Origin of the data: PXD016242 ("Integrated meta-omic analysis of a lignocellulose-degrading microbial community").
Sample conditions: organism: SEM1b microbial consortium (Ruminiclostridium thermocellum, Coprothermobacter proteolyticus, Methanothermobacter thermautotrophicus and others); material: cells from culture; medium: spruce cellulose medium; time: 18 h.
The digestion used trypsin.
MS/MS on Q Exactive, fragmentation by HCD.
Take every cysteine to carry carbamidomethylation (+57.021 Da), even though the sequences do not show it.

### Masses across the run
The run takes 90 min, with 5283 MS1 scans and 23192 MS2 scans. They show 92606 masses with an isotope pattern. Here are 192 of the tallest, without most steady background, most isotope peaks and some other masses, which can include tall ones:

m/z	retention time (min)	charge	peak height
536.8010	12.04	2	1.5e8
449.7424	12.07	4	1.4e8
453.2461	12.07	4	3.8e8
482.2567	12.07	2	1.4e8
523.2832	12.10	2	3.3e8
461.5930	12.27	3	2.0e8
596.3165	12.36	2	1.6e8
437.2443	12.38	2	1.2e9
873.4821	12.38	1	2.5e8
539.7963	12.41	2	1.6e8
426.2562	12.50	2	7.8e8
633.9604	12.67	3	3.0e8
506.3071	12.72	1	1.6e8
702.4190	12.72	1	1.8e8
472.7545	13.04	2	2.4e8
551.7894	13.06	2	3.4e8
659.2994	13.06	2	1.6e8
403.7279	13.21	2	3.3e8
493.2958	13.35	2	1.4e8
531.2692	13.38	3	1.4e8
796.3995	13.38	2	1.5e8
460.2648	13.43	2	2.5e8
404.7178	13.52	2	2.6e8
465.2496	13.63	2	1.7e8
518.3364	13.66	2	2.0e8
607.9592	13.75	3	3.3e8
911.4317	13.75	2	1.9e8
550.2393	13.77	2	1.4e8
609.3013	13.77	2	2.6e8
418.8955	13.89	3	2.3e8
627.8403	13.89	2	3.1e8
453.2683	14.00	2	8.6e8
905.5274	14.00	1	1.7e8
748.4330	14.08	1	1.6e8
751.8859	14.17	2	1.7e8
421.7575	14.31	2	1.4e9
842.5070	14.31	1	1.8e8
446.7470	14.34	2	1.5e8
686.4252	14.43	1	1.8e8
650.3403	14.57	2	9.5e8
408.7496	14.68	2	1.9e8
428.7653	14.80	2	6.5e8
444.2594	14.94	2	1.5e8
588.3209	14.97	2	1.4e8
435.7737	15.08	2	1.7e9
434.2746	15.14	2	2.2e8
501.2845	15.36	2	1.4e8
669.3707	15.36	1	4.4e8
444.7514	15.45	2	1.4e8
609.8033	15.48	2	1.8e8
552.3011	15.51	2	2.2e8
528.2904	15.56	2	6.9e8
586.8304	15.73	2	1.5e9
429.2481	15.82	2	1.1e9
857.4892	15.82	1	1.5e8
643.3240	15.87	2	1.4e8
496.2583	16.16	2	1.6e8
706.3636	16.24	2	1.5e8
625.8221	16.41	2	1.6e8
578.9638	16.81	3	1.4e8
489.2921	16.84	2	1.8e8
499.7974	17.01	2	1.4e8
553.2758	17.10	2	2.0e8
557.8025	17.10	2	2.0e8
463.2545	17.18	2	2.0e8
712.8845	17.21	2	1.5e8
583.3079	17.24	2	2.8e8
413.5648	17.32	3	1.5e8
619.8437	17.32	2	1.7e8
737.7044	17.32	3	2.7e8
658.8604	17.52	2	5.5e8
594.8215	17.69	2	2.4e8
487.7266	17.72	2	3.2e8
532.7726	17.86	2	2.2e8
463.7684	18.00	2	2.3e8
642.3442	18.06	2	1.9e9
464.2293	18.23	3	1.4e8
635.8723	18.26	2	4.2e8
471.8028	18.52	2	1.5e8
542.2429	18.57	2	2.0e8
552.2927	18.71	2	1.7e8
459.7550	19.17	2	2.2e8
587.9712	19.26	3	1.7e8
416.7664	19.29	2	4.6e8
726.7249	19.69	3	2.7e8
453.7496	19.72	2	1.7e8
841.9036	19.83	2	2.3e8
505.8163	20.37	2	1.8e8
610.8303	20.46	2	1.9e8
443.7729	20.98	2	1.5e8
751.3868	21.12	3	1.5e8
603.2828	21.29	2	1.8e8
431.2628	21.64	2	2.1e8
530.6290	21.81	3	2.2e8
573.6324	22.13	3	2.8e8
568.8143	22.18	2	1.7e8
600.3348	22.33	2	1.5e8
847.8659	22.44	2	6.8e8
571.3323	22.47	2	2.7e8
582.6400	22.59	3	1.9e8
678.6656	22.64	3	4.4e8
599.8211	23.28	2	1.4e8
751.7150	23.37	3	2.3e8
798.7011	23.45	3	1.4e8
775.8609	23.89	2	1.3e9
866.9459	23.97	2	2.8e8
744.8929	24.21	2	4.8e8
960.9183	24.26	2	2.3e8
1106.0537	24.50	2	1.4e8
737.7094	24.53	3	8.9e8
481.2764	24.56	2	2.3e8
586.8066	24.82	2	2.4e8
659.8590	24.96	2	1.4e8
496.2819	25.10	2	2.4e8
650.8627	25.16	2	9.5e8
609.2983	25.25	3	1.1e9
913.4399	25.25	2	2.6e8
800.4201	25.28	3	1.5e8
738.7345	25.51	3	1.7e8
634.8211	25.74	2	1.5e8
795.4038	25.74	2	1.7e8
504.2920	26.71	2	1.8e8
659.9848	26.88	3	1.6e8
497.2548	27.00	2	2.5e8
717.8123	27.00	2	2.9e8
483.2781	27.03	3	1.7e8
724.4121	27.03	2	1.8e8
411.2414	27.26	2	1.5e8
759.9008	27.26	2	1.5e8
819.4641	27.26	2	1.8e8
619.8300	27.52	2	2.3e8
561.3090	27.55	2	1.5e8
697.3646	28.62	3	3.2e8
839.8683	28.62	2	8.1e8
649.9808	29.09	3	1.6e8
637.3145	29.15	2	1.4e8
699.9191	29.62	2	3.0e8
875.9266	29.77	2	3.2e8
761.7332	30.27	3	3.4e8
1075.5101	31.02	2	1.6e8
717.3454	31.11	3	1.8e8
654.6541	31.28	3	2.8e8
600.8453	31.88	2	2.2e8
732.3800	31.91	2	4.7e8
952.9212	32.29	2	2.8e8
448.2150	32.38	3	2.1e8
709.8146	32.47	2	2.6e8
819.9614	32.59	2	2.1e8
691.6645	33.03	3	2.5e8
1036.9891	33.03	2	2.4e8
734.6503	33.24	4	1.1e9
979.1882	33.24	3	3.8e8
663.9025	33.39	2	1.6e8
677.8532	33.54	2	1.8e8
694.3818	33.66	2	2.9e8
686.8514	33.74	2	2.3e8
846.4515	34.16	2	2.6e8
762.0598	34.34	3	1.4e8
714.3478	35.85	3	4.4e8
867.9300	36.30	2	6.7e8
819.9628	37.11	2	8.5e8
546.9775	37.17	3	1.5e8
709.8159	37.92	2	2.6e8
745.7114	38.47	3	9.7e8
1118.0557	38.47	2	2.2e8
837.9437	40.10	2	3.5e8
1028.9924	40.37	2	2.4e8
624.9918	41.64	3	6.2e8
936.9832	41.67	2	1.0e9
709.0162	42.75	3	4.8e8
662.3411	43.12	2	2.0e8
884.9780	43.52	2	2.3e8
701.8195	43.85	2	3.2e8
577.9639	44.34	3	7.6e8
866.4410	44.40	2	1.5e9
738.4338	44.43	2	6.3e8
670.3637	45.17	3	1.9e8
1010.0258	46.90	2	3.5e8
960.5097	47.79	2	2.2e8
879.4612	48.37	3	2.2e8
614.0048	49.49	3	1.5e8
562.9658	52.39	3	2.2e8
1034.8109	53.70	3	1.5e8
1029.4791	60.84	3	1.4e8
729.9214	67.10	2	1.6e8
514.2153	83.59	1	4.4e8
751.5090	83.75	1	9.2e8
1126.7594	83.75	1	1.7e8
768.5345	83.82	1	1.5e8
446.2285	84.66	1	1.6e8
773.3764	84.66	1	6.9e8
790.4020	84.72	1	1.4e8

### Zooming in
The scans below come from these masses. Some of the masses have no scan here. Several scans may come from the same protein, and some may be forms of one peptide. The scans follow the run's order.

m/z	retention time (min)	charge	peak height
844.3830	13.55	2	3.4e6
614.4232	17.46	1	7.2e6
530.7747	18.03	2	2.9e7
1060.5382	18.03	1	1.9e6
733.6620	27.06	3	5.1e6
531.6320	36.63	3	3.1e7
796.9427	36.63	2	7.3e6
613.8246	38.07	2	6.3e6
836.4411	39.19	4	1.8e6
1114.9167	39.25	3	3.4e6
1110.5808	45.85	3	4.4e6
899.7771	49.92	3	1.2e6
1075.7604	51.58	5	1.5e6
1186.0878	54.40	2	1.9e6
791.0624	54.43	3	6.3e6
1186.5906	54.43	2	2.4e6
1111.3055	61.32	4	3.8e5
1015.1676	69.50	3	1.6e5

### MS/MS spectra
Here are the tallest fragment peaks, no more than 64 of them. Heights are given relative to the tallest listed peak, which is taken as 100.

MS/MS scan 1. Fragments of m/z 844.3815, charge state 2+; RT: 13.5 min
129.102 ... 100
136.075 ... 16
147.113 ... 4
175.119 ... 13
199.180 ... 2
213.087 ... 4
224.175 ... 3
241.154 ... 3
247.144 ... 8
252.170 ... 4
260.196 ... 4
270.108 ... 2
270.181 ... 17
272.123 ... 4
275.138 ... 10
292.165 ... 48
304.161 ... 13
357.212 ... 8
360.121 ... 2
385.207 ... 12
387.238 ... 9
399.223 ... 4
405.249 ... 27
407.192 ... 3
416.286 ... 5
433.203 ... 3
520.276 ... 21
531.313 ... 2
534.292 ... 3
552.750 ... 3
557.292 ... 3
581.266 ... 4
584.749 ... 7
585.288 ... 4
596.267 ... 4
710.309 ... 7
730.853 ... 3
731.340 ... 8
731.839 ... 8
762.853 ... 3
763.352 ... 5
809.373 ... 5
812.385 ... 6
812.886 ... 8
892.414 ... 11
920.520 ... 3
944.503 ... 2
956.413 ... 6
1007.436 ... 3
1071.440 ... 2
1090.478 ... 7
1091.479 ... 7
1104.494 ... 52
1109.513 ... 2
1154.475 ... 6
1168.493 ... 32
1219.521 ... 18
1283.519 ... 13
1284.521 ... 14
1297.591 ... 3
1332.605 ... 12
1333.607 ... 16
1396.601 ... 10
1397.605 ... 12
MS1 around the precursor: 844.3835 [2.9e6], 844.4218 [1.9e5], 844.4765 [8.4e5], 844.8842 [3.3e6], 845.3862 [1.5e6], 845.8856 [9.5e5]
Proposed sequence: YKIDPDM[+15.9949]VNYEER (confidence 0.99)
Source protein: Pyruvate carboxylase subunit B (pycB, L7VMY5, Thermoclostridium stercorarium)
Ions assigned:
136.075	Y immonium
175.119	y1
275.138	b2-NH3
292.165	b2
304.161	y2
357.212	internal KID
360.121	internal PDM[+15.9949]
387.238	b3-H2O
405.249	b3
433.203	y3
520.276	b4
552.750	y9-CH4SO++
584.749	y9++
596.267	y4
710.309	y5
730.853	y12-CH4SO++
762.853	y12++
763.352	y12++ M+1
809.373	y6
812.385	parent-CH4SO++
812.886	parent-CH4SO++ M+1
892.414	y7-CH4SO
956.413	y7
1007.436	y8-CH4SO
1071.440	y8
1104.494	y9-CH4SO
1168.493	y9
1219.521	y10-CH4SO
1283.519	y10
1284.521	y10 M+1
1332.605	y11-CH4SO
1333.607	y11-CH4SO M+1
1396.601	y11
1397.605	y11 M+1

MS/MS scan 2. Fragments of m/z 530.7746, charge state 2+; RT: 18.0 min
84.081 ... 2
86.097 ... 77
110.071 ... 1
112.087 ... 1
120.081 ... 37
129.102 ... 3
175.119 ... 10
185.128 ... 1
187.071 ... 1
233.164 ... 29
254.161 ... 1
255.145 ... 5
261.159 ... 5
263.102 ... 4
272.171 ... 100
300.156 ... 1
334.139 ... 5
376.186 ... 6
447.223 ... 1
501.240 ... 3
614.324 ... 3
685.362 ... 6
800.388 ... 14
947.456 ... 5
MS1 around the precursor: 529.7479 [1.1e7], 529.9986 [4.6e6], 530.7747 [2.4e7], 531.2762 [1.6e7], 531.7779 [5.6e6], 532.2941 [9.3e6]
Proposed sequence: IFDALNDPR (confidence 0.99)
Source protein: Pyruvate carboxylase subunit B (pycB, L7VMY5, Thermoclostridium stercorarium)
Ions assigned:
86.097	L/I immonium
112.087	R-NH3 immonium
120.081	F immonium
175.119	y1
185.128	internal AL
187.071	internal DA
233.164	a2
254.161	y2-H2O
255.145	y2-NH3
261.159	b2
263.102	internal FD
272.171	y2
300.156	internal DAL
334.139	internal FDA
376.186	b3
447.223	b4
501.240	y4
614.324	y5
685.362	y6
800.388	y7
947.456	y8

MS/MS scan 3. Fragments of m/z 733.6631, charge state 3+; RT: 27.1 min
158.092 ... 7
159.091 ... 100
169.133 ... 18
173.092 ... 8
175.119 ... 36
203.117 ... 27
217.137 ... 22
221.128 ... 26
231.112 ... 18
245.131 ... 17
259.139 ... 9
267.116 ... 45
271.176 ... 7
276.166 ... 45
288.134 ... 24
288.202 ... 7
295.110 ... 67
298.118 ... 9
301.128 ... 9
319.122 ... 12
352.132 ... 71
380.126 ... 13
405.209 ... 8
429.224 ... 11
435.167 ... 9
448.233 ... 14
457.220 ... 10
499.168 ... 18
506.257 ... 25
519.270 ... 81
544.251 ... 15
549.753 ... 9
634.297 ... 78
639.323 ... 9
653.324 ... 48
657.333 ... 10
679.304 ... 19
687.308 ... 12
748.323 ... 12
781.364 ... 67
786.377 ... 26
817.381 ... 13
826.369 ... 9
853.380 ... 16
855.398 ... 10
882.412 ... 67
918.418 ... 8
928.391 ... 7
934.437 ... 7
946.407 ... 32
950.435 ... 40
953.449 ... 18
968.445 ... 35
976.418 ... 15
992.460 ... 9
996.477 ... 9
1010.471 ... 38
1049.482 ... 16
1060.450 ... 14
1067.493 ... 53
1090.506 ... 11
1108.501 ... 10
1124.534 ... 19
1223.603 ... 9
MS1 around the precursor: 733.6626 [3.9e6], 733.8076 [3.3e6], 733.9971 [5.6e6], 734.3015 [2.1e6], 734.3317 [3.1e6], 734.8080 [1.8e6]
Proposed sequence: VGYHSLECWGGATFDACLR (confidence 0.99)
Source protein: Pyruvate carboxylase subunit B (pycB, L7VMY5, Thermoclostridium stercorarium)
Ions assigned:
158.092	y1-NH3
159.091	W immonium
173.092	internal AT
175.119	y1
271.176	y2-NH3
288.202	y2
301.128	internal YH
429.224	a4
448.233	y3
457.220	b4
519.270	y4
544.251	b5
634.297	y5
639.323	b6-H2O
657.333	b6
781.364	y6
786.377	b7
882.412	y7
918.418	a8
928.391	b8-H2O
946.407	b8
953.449	y8
992.460	y9-H2O
1010.471	y9
1049.482	y10-H2O
1067.493	y10

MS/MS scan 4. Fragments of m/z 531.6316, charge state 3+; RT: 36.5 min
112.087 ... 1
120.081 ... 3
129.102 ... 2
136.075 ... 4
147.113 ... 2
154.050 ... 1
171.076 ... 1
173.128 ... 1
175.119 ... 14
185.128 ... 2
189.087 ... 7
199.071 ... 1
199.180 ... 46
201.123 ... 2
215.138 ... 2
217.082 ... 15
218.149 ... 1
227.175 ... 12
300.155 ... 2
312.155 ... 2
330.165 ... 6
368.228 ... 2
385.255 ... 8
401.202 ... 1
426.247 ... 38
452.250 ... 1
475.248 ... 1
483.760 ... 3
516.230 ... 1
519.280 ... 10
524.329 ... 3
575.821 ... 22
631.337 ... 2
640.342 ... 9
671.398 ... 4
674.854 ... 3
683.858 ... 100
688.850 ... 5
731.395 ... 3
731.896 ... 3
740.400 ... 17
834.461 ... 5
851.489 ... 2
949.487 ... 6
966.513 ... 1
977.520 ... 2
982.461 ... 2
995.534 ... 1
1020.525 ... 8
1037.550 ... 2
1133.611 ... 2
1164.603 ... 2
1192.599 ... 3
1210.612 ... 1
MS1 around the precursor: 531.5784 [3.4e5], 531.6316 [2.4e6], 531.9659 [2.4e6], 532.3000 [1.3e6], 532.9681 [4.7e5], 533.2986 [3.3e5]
Proposed sequence: LLSEIADYFRPLR (confidence 0.99)
Source protein: Pyruvate carboxylase subunit B (pycB, L7VMY5, Thermoclostridium stercorarium)
Ions assigned:
112.087	R-NH3 immonium
120.081	F immonium
136.075	Y immonium
173.128	internal LS-CO
175.119	y1
185.128	internal IA
189.087	internal SE-CO
199.071	internal SE-H2O
199.180	a2
201.123	internal LS
217.082	internal SE
227.175	b2
300.155	internal IAD
312.155	internal LSE-H2O
330.165	internal LSE
368.228	y3-NH3
385.255	y3
401.202	internal SEIA
426.247	y6++
475.248	y7-NH3++
483.760	y7++
519.280	y8++
524.329	y4-NH3
575.821	y9++
631.337	y10-H2O++
640.342	y10++
671.398	y5-NH3
674.854	y11-H2O++
683.858	y11++
731.395	y12-H2O++
731.896	y12-H2O++ M+1
740.400	y12++
834.461	y6-NH3
851.489	y6
949.487	y7-NH3
966.513	y7
1020.525	y8-NH3
1037.550	y8
1133.611	y9-NH3

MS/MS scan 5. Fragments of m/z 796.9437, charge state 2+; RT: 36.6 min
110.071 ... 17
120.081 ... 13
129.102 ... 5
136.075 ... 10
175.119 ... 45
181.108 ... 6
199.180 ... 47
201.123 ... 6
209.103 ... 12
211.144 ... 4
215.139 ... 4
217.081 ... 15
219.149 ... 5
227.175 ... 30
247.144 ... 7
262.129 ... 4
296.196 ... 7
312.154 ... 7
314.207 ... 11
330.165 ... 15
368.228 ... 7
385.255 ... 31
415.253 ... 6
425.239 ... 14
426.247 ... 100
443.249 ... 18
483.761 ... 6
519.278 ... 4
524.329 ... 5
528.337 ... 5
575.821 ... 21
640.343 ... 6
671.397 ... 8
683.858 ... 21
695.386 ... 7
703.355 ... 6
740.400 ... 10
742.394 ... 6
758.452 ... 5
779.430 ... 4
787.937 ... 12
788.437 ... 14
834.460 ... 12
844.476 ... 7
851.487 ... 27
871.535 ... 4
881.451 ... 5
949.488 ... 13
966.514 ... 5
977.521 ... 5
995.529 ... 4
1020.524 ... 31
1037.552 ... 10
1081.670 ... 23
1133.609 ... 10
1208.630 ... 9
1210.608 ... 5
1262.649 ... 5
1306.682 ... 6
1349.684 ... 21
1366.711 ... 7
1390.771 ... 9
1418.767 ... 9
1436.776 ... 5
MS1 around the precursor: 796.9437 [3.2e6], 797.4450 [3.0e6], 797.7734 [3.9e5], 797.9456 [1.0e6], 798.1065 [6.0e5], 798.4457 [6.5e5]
The same neutral mass as scan 4, in a different charge state and at about the same time. The peaks in common include scan 4's y7, y7++, y8, y8++, y9++, y10++, y11++ and y12++.
Proposed sequence: LLSEIADYFRPLR (confidence 0.99)
Source protein: Pyruvate carboxylase subunit B (pycB, L7VMY5, Thermoclostridium stercorarium)
Ions assigned:
120.081	F immonium
136.075	Y immonium
175.119	y1
199.180	a2
201.123	internal LS
211.144	internal PL
217.081	internal SE
227.175	b2
296.196	b3-H2O
312.154	internal LSE-H2O
314.207	b3
330.165	internal LSE
368.228	y3-NH3
385.255	y3
415.253	a4
425.239	b4-H2O
426.247	y6++
443.249	b4
483.761	y7++
519.278	y8++
524.329	y4-NH3
575.821	y9++
640.343	y10++
671.397	y5-NH3
683.858	y11++
740.400	y12++
742.394	b7
787.937	parent-H2O++
788.437	parent-H2O++ M+1
834.460	y6-NH3
851.487	y6
949.488	y7-NH3
966.514	y7
1020.524	y8-NH3
1037.552	y8
1133.609	y9-NH3
1208.630	b10
1262.649	y10-NH3
1349.684	y11-NH3
1366.711	y11
1390.771	a12
1418.767	b12

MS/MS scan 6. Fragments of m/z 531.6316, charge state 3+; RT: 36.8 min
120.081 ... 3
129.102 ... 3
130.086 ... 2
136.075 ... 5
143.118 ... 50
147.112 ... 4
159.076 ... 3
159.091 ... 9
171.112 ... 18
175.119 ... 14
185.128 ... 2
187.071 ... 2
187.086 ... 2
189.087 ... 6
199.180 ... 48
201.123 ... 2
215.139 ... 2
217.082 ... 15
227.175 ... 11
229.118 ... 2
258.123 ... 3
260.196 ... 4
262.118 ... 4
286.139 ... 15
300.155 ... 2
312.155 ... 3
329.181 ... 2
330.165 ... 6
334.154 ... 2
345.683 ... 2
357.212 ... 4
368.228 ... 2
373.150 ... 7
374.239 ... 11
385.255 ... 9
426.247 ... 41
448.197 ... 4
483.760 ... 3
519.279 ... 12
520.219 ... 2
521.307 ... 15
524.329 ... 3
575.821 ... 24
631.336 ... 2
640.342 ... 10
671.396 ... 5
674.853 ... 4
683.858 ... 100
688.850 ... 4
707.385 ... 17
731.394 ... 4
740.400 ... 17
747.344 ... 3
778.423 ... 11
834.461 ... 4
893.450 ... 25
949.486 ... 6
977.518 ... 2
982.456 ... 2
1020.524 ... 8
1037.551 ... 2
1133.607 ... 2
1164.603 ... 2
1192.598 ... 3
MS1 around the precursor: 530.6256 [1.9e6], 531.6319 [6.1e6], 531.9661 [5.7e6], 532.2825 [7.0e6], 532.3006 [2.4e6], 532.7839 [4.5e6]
The same precursor as scan 4 and at about the same time. Recurring here: scan 4's y6++, y7++, y8, y8++, y9++, y10++, y11++ and y12++.
Proposed sequence: LLSEIADYFRPLR (confidence 0.99)
Source protein: Pyruvate carboxylase subunit B (pycB, L7VMY5, Thermoclostridium stercorarium)
Ions assigned:
120.081	F immonium
136.075	Y immonium
159.076	internal AD-CO
175.119	y1
185.128	internal IA
187.071	internal AD
189.087	internal SE-CO
199.180	a2
201.123	internal LS
217.082	internal SE
227.175	b2
300.155	internal IAD
312.155	internal LSE-H2O
330.165	internal LSE
368.228	y3-NH3
385.255	y3
426.247	y6++
483.760	y7++
519.279	y8++
524.329	y4-NH3
575.821	y9++
631.336	y10-H2O++
640.342	y10++
671.396	y5-NH3
674.853	y11-H2O++
683.858	y11++
731.394	y12-H2O++
740.400	y12++
834.461	y6-NH3
949.486	y7-NH3
1020.524	y8-NH3
1037.551	y8
1133.607	y9-NH3

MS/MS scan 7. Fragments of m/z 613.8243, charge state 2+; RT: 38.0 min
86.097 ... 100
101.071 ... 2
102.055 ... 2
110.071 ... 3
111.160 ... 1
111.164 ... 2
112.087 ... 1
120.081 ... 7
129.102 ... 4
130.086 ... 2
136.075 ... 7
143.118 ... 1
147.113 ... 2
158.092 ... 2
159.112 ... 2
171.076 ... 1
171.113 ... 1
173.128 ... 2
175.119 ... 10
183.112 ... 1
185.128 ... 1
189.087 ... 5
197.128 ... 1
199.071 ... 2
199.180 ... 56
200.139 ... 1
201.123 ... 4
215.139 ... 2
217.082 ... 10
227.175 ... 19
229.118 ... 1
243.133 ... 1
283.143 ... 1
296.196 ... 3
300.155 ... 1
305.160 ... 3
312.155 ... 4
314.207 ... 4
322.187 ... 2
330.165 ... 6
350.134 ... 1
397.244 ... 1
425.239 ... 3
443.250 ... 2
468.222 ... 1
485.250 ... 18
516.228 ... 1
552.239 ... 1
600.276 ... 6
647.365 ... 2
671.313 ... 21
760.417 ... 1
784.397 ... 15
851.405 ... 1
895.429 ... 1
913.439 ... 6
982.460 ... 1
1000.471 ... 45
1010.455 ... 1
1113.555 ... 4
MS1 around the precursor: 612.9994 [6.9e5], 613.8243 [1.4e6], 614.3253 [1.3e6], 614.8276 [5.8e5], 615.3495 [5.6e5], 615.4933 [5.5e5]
Relative to scan 5, this peptide measures about 366.24 Da lighter. The peaks in common include scan 5's b2, b3, b4 and y1. Shifted by that mass: that scan's y6 to 485.250 (y3 here), y7 to 600.276 (y4 here), y8 to 671.313 (y5 here), y11 to 1000.471 (y8 here).
Proposed sequence: LLSEIADYFR (confidence 0.99)
Source protein: Pyruvate carboxylase subunit B (pycB, L7VMY5, Thermoclostridium stercorarium)
Ions assigned:
86.097	L/I immonium
102.055	E immonium
112.087	R-NH3 immonium
120.081	F immonium
136.075	Y immonium
158.092	y1-NH3
173.128	internal LS-CO
175.119	y1
183.112	internal LS-H2O
185.128	internal IA
189.087	internal SE-CO
199.071	internal SE-H2O
199.180	a2
201.123	internal LS
215.139	internal EI-CO
217.082	internal SE
227.175	b2
243.133	internal EI
296.196	b3-H2O
300.155	internal IAD
305.160	y2-NH3
312.155	internal LSE-H2O
314.207	b3
322.187	y2
330.165	internal LSE
350.134	internal ADY
425.239	b4-H2O
443.250	b4
468.222	y3-NH3
485.250	y3
600.276	y4
671.313	y5
784.397	y6
895.429	y7-H2O
913.439	y7
982.460	y8-H2O
1000.471	y8
1113.555	y9

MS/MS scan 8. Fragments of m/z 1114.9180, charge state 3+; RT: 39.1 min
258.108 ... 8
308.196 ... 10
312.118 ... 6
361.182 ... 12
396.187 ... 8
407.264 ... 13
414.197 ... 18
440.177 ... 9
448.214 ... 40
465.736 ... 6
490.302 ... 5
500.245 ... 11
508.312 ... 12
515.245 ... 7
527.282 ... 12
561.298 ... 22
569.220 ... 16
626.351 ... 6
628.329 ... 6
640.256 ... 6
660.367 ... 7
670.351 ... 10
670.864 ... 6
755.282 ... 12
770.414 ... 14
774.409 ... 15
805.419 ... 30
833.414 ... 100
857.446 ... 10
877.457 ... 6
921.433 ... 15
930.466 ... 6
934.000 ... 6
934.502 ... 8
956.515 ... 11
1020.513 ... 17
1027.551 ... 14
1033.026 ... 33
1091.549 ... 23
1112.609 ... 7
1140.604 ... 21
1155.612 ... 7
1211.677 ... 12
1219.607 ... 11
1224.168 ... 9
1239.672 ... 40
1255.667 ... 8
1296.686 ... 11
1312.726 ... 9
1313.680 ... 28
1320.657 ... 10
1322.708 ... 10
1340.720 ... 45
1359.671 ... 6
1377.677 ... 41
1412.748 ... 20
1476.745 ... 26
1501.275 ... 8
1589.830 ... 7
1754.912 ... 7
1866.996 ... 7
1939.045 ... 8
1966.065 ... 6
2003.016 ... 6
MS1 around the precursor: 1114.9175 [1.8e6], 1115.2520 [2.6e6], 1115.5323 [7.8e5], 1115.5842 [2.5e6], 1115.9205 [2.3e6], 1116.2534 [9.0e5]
Proposed sequence: VREDLGYPPLVTPTSQIVGTQAVM[+15.9949]NVISGER (confidence 0.99)
Source protein: Pyruvate carboxylase subunit B (pycB, L7VMY5, Thermoclostridium stercorarium)
Ions assigned:
308.196	internal PPL
361.182	y3
407.264	internal PPLV
414.197	internal PTSQ
448.214	y4
465.736	b8++
500.245	b4
508.312	internal PPLVT
527.282	internal PTSQI
561.298	y5
626.351	internal PTSQIV
660.367	y6
670.351	b6
670.864	b12++
774.409	y7
805.419	a7
833.414	b7
857.446	y8-CH4SO
877.457	b16++
930.466	b8
934.000	b17++
934.502	b17++ M+1
956.515	y9-CH4SO
1020.513	y9
1027.551	y10-CH4SO
1091.549	y10
1112.609	a10
1140.604	b10
1155.612	y11-CH4SO
1211.677	a11
1219.607	y11
1239.672	b11
1255.667	y24++
1312.726	a12
1313.680	y13-CH4SO
1320.657	y12
1322.708	b12-H2O
1340.720	b12
1359.671	y13-H2O
1377.677	y13
1412.748	y14-CH4SO
1476.745	y14
1589.830	y15
1866.996	b17
1966.065	b18
2003.016	y19

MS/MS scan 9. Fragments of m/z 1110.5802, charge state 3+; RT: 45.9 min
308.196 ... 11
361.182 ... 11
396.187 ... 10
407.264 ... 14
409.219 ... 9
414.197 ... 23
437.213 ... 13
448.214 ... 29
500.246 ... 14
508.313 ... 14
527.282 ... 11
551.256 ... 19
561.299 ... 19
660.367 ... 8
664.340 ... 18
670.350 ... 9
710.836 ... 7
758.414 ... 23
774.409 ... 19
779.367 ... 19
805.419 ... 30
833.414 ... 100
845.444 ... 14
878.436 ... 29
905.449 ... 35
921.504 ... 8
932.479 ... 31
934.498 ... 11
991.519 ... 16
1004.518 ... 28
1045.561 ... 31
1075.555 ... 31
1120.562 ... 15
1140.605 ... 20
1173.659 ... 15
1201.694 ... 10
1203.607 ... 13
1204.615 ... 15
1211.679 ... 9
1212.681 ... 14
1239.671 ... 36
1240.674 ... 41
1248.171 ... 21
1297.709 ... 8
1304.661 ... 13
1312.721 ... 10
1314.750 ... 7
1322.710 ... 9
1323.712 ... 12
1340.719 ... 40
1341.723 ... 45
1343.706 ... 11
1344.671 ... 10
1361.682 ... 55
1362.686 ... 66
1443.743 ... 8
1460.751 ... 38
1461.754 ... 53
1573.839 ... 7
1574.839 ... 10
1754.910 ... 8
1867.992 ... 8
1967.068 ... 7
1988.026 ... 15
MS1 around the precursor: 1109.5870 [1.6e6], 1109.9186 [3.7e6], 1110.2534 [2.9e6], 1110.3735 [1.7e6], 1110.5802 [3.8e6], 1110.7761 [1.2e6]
Proposed sequence: VREDLGYPPLVTPTSQ[+0.9840]IVGTQAVMNVISGER isolated at M+2 (confidence 0.90)
Source protein: Pyruvate carboxylase subunit B (pycB, L7VMY5, Thermoclostridium stercorarium)
Ions assigned:
308.196	internal PPL
361.182	y3
407.264	internal PPLV
448.214	y4
500.246	b4
508.313	internal PPLVT
561.299	y5
660.367	y6
670.350	b6
774.409	y7
805.419	a7
833.414	b7
905.449	y8
934.498	b17++
1004.518	y9
1075.555	y10
1140.605	b10
1203.607	y11
1204.615	y11 M+1
1211.679	a11
1212.681	a11 M+1
1239.671	b11
1240.674	b11 M+1
1248.171	y24++
1304.661	y12
1312.721	a12
1322.710	b12-H2O
1323.712	b12-H2O M+1
1340.719	b12
1341.723	b12 M+1
1361.682	y13
1362.686	y13 M+1
1460.751	y14
1461.754	y14 M+1
1573.839	y15
1574.839	y15 M+1
1867.992	b17
1988.026	y19

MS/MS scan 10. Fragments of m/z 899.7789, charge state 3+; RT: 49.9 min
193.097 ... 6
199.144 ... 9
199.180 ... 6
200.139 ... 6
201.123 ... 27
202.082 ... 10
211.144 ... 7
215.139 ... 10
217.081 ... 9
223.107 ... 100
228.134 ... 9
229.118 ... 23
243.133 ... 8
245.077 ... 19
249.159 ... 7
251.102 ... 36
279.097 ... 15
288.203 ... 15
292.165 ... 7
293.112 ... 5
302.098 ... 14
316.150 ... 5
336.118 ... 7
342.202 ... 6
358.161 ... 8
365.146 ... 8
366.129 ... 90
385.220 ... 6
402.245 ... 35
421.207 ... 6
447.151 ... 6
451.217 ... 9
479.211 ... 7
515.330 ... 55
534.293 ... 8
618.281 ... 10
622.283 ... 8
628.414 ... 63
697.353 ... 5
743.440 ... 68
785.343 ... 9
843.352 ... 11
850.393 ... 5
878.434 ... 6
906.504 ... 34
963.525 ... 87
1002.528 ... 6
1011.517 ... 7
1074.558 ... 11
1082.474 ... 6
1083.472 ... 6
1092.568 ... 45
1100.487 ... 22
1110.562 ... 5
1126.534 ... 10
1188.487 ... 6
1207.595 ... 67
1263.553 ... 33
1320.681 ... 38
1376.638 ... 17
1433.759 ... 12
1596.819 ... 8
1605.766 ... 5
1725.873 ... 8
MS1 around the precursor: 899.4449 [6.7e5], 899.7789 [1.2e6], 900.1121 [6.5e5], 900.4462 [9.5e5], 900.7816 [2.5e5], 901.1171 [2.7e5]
Proposed sequence: SYDISNYKEYILDEGYDILNIR isolated at M+1 (confidence 0.99)
Source protein: DUF3999 domain-containing protein (Cthe_0915, A3DDX0, Acetivibrio thermocellus)
Ions assigned:
200.139	internal LN-CO
201.123	internal IS
202.082	internal SN
217.081	internal DE-CO
223.107	a2
228.134	internal LN
229.118	internal DI
245.077	internal DE
251.102	b2
279.097	internal YD
288.203	y2
292.165	internal YK
293.112	internal EY
302.098	internal DEG
316.150	internal DIS
336.118	internal GYD
342.202	internal ILD
358.161	internal LDE
365.146	internal SNY
366.129	b3
385.220	y3-NH3
402.245	y3
421.207	internal YKE
451.217	a4
479.211	b4
515.330	y4
534.293	internal KEYI
628.414	y5
743.440	y6
843.352	b7
906.504	y7
963.525	y8
1074.558	y9-H2O
1082.474	b9-H2O
1083.472	b9-NH3
1092.568	y9
1100.487	b9
1207.595	y10
1263.553	b10
1320.681	y11
1376.638	b11
1433.759	y12
1596.819	y13
1725.873	y14

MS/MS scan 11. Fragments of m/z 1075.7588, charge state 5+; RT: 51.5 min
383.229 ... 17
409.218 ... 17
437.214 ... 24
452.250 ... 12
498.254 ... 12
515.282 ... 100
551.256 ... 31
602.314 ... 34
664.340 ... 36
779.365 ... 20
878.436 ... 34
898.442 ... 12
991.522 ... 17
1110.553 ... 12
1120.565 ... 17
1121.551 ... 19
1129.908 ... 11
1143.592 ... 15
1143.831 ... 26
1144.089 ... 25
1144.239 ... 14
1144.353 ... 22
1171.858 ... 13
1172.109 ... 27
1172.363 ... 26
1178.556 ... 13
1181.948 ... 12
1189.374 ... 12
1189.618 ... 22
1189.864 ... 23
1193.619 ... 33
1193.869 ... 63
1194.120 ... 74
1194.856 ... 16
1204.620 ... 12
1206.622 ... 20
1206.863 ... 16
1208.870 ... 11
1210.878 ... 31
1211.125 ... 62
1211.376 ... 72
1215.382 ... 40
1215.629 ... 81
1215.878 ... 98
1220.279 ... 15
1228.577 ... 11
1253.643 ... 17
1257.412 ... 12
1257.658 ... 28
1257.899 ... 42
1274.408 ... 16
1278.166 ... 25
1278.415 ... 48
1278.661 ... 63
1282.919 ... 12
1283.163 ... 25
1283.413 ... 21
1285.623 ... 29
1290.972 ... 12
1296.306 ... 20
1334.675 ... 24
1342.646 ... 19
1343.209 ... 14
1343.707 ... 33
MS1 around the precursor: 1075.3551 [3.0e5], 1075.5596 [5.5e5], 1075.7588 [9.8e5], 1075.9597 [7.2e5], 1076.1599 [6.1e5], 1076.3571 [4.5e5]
Proposed sequence: none found

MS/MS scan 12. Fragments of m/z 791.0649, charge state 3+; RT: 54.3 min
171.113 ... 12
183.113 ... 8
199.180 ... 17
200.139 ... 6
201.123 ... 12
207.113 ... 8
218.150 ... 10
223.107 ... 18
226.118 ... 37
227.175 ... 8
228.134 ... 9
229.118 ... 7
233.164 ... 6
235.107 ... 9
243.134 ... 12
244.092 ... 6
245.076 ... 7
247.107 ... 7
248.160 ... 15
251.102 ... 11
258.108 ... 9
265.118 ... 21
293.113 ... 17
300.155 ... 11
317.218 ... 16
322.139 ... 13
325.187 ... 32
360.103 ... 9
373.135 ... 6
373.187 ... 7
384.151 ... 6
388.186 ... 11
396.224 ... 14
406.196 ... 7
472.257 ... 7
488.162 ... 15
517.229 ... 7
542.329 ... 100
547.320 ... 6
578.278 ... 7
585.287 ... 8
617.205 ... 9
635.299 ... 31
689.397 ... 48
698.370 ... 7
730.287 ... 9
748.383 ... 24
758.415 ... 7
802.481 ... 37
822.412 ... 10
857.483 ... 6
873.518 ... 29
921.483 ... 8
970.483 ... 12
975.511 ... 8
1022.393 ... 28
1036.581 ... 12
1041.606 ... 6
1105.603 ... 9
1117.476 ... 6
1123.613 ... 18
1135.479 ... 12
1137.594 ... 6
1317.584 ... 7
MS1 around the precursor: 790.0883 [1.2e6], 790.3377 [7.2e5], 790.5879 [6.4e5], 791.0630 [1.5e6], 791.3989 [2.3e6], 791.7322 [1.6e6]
Proposed sequence: EYLEQDEDVLTYALFPQVAK (confidence 0.98)
Source protein: Pyruvate carboxylase subunit B (pycB, L7VMY5, Thermoclostridium stercorarium)
Ions assigned:
200.139	y2-H2O
201.123	y2-NH3
218.150	y2
265.118	a2
293.113	b2
317.218	y3
325.187	internal PQV
360.103	internal DED
373.135	internal EQD
373.187	internal FPQ
388.186	b3-H2O
396.224	internal PQVA
406.196	b3
472.257	internal FPQV
488.162	internal QDED
517.229	b4-H2O
542.329	y5
689.397	y6
802.481	y7
873.518	y8
1022.393	b8
1036.581	y9
1317.584	b11-H2O

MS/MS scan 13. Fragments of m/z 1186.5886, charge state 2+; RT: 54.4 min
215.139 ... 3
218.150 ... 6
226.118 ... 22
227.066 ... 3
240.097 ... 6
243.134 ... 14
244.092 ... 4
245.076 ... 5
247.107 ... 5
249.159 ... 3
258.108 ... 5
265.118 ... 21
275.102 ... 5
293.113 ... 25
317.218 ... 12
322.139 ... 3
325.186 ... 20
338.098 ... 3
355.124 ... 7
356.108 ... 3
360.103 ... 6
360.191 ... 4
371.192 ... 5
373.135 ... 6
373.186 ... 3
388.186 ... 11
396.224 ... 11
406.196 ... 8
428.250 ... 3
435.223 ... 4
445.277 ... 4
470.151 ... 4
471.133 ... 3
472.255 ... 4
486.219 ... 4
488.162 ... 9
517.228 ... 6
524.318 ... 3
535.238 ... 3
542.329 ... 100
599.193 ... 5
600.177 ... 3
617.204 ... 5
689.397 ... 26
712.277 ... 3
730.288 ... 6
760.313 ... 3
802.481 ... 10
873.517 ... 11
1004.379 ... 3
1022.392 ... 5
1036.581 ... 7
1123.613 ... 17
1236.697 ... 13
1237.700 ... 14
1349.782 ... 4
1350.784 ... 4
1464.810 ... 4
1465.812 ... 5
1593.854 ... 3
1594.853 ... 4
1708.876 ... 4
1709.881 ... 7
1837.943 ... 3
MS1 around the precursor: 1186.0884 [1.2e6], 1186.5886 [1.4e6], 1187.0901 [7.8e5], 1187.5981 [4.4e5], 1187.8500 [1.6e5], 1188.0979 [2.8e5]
Proposed sequence: EYLEQDEDVLTYALFPQVAK isolated at M+1 (confidence 0.98)
Source protein: Pyruvate carboxylase subunit B (pycB, L7VMY5, Thermoclostridium stercorarium)
Ions assigned:
215.139	internal LT
218.150	y2
226.118	internal PQ
227.066	internal DE-H2O
240.097	internal EQ-H2O
243.134	internal LE
244.092	internal QD
245.076	internal DE
258.108	internal EQ
265.118	a2
275.102	b2-H2O
293.113	b2
317.218	y3
325.186	internal PQV
355.124	internal EQD-H2O
360.103	internal DED
371.192	internal LEQ
373.135	internal EQD
373.186	internal FPQ
388.186	b3-H2O
396.224	internal PQVA
406.196	b3
428.250	y4-NH3
445.277	y4
472.255	internal FPQV
486.219	internal LEQD
488.162	internal QDED
517.228	b4-H2O
535.238	b4
542.329	y5
689.397	y6
760.313	b6-H2O
802.481	y7
873.517	y8
1004.379	b8-H2O
1022.392	b8
1036.581	y9
1349.782	y12
1350.784	y12 M+1
1464.810	y13
1465.812	y13 M+1
1593.854	y14
1594.853	y14 M+1
1708.876	y15
1709.881	y15 M+1

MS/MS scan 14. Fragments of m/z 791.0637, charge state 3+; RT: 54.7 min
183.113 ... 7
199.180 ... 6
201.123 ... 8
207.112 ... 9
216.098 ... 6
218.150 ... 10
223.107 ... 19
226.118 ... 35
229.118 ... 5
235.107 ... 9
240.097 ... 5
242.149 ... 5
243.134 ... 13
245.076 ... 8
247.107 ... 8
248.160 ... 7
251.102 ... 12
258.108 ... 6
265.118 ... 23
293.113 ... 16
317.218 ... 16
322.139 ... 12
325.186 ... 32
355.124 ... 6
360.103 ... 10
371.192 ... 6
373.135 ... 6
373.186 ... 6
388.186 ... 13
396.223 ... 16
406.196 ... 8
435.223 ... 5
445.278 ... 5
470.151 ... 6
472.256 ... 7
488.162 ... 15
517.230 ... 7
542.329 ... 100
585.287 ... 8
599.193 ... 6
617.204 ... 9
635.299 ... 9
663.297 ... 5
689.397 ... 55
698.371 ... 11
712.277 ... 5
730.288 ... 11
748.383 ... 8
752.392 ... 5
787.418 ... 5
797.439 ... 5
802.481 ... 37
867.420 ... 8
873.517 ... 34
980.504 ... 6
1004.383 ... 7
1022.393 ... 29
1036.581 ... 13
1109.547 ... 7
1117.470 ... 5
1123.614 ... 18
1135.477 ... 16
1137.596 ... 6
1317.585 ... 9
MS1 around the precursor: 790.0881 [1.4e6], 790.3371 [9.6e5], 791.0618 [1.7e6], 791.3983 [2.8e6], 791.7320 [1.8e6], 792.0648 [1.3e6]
The same precursor as scan 12 and at about the same time. The peaks in common include that scan's b8, y2, y3, y5, y6, y7, y8 and y9.
Proposed sequence: EYLEQDEDVLTYALFPQVAK (confidence 0.95)
Source protein: Pyruvate carboxylase subunit B (pycB, L7VMY5, Thermoclostridium stercorarium)
Ions assigned:
201.123	y2-NH3
207.112	internal YA-CO
218.150	y2
226.118	internal PQ
235.107	internal YA
240.097	internal EQ-H2O
243.134	internal LE
245.076	internal DE
258.108	internal EQ
265.118	a2
293.113	b2
317.218	y3
325.186	internal PQV
355.124	internal EQD-H2O
360.103	internal DED
371.192	internal LEQ
373.135	internal EQD
373.186	internal FPQ
388.186	b3-H2O
396.223	internal PQVA
406.196	b3
445.278	y4
472.256	internal FPQV
488.162	internal QDED
517.230	b4-H2O
542.329	y5
635.299	a5
663.297	b5
689.397	y6
802.481	y7
873.517	y8
1004.383	b8-H2O
1022.393	b8
1036.581	y9
1317.585	b11-H2O

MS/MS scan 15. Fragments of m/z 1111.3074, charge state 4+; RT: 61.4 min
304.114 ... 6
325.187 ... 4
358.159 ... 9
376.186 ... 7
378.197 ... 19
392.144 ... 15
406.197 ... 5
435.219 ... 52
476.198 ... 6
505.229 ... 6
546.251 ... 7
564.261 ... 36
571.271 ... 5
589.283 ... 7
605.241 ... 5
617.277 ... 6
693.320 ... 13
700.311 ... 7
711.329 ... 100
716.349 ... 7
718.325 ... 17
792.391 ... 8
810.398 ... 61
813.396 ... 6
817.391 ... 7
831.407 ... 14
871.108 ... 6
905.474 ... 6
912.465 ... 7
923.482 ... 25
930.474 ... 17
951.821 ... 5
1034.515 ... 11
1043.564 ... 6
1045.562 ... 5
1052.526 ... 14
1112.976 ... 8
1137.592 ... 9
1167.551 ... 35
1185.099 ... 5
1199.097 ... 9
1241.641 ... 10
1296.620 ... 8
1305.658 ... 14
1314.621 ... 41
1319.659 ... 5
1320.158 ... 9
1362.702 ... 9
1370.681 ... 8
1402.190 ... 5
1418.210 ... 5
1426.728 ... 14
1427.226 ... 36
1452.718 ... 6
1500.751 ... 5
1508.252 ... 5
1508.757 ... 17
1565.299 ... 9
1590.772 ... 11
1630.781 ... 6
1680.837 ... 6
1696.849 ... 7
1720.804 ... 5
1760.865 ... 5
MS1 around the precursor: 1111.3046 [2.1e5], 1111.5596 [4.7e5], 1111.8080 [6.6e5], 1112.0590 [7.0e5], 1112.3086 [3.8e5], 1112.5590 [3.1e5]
Proposed sequence: ITSDTAELVIDNKDDKPINVEGIEIEYLFDELVFEGSGSK (confidence 0.90)
Source protein: DUF3999 domain-containing protein (Cthe_0915, A3DDX0, Acetivibrio thermocellus)
Ions assigned:
304.114	internal TSD
325.187	internal PIN
358.159	internal DEL
376.186	internal LFD
378.197	y4
392.144	internal FDE
406.197	internal IEY
435.219	y5
505.229	internal LFDE
546.251	y6-H2O
564.261	y6
571.271	b6-H2O
589.283	b6
693.320	y7-H2O
700.311	b7-H2O
711.329	y7
718.325	b7
792.391	y8-H2O
810.398	y8
813.396	b8-H2O
831.407	b8
905.474	y9-H2O
912.465	b9-H2O
923.482	y9
930.474	b9
1034.515	y10-H2O
1043.564	b10
1052.526	y10
1167.551	y11
1296.620	y12-H2O
1305.658	b24++
1314.621	y12
1418.210	b26-NH3++
1426.728	b26++
1427.226	b26++ M+1
1508.252	b27++
1508.757	b27++ M+1
1590.772	y14
1630.781	b15

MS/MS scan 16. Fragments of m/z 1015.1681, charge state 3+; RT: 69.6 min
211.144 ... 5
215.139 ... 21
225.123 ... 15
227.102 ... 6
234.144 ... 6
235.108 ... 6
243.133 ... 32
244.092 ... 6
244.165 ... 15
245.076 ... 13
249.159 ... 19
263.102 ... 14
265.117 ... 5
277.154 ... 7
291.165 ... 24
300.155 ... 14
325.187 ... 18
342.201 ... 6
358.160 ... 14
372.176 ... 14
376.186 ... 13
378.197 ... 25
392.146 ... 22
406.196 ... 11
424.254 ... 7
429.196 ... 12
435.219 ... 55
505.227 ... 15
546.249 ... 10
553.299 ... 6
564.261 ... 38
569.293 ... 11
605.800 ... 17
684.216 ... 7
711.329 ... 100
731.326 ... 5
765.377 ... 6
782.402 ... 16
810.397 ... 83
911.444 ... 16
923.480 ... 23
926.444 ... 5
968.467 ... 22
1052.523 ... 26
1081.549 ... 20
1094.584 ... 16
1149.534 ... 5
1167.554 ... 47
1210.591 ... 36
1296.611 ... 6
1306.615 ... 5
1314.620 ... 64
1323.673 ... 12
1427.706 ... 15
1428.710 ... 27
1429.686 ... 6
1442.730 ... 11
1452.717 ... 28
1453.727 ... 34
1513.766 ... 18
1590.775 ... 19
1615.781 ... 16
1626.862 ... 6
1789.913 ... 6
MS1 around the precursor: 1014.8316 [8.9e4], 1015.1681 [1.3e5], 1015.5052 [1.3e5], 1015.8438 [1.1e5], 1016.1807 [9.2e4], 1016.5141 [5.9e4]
Proposed sequence: DDKPINVEGIEIEYLFDELVFEGSGSK isolated at M+1 (confidence 0.99)
Source protein: DUF3999 domain-containing protein (Cthe_0915, A3DDX0, Acetivibrio thermocellus)
Ions assigned:
211.144	internal PI
215.139	internal IE-CO
225.123	internal IE-H2O
234.144	y2
235.108	internal FD-CO
243.133	internal IE
245.076	internal DE
249.159	internal YL-CO
263.102	internal FD
277.154	internal YL
291.165	y3
300.155	internal EGI
325.187	internal PIN
342.201	internal ELV
358.160	internal DEL
372.176	internal EIE
376.186	internal LFD
378.197	y4
392.146	internal FDE
406.196	internal IEY
424.254	internal PINV
429.196	internal EGIE
435.219	y5
505.227	internal LFDE
546.249	y6-H2O
553.299	internal PINVE
564.261	y6
569.293	b5
605.800	b11++
711.329	y7
765.377	b7-NH3
782.402	b7
810.397	y8
911.444	b8
923.480	y9
968.467	b9
1052.523	y10
1081.549	b10
1149.534	y11-H2O
1167.554	y11
1210.591	b11
1296.611	y12-H2O
1314.620	y12
1323.673	b12
1427.706	y13
1428.710	y13 M+1
1452.717	b13
1453.727	b13 M+1
1590.775	y14
1615.781	b14

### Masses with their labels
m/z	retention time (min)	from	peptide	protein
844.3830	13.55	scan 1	YKIDPDM[+15.9949]VNYEER	pycB
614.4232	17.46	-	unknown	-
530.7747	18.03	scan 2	IFDALNDPR	pycB
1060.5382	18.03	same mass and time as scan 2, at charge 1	IFDALNDPR	pycB
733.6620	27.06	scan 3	VGYHSLECWGGATFDACLR	pycB
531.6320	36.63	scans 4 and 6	LLSEIADYFRPLR	pycB
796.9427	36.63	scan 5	LLSEIADYFRPLR	pycB
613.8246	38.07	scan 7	LLSEIADYFR	pycB
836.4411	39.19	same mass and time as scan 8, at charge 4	VREDLGYPPLVTPTSQIVGTQAVM[+15.9949]NVISGER	pycB
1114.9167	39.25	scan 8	VREDLGYPPLVTPTSQIVGTQAVM[+15.9949]NVISGER	pycB
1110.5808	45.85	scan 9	VREDLGYPPLVTPTSQ[+0.9840]IVGTQAVMNVISGER isolated at M+2	pycB
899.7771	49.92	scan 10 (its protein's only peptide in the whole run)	SYDISNYKEYILDEGYDILNIR isolated at M+1	DUF3999 domain-containing protein (A3DDX0) (rests on one peptide)
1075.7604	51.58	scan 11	unknown	-
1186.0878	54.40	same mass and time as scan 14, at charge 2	EYLEQDEDVLTYALFPQVAK	pycB
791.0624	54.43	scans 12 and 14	EYLEQDEDVLTYALFPQVAK	pycB
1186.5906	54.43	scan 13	EYLEQDEDVLTYALFPQVAK isolated at M+1	pycB
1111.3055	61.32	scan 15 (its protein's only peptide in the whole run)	ITSDTAELVIDNKDDKPINVEGIEIEYLFDELVFEGSGSK	DUF3999 domain-containing protein (A3DDX0) (rests on one peptide)
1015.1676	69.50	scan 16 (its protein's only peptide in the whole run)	DDKPINVEGIEIEYLFDELVFEGSGSK isolated at M+1	DUF3999 domain-containing protein (A3DDX0) (rests on one peptide)

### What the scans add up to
- Scans 1, 2, 3, 4, 5, 6, 7, 8, 9, 12, 13 and 14: 7 peptides of Pyruvate carboxylase subunit B (pycB, L7VMY5, Thermoclostridium stercorarium). These scans cover residues 37-55, 114-122, 261-273, 329-359, 418-437 and 448-460 of its 464 residues.
- Scans 10, 15 and 16: 3 peptides of DUF3999 domain-containing protein (Cthe_0915, A3DDX0, Acetivibrio thermocellus). These scans cover residues 280-319 and 335-356 of its 400 residues.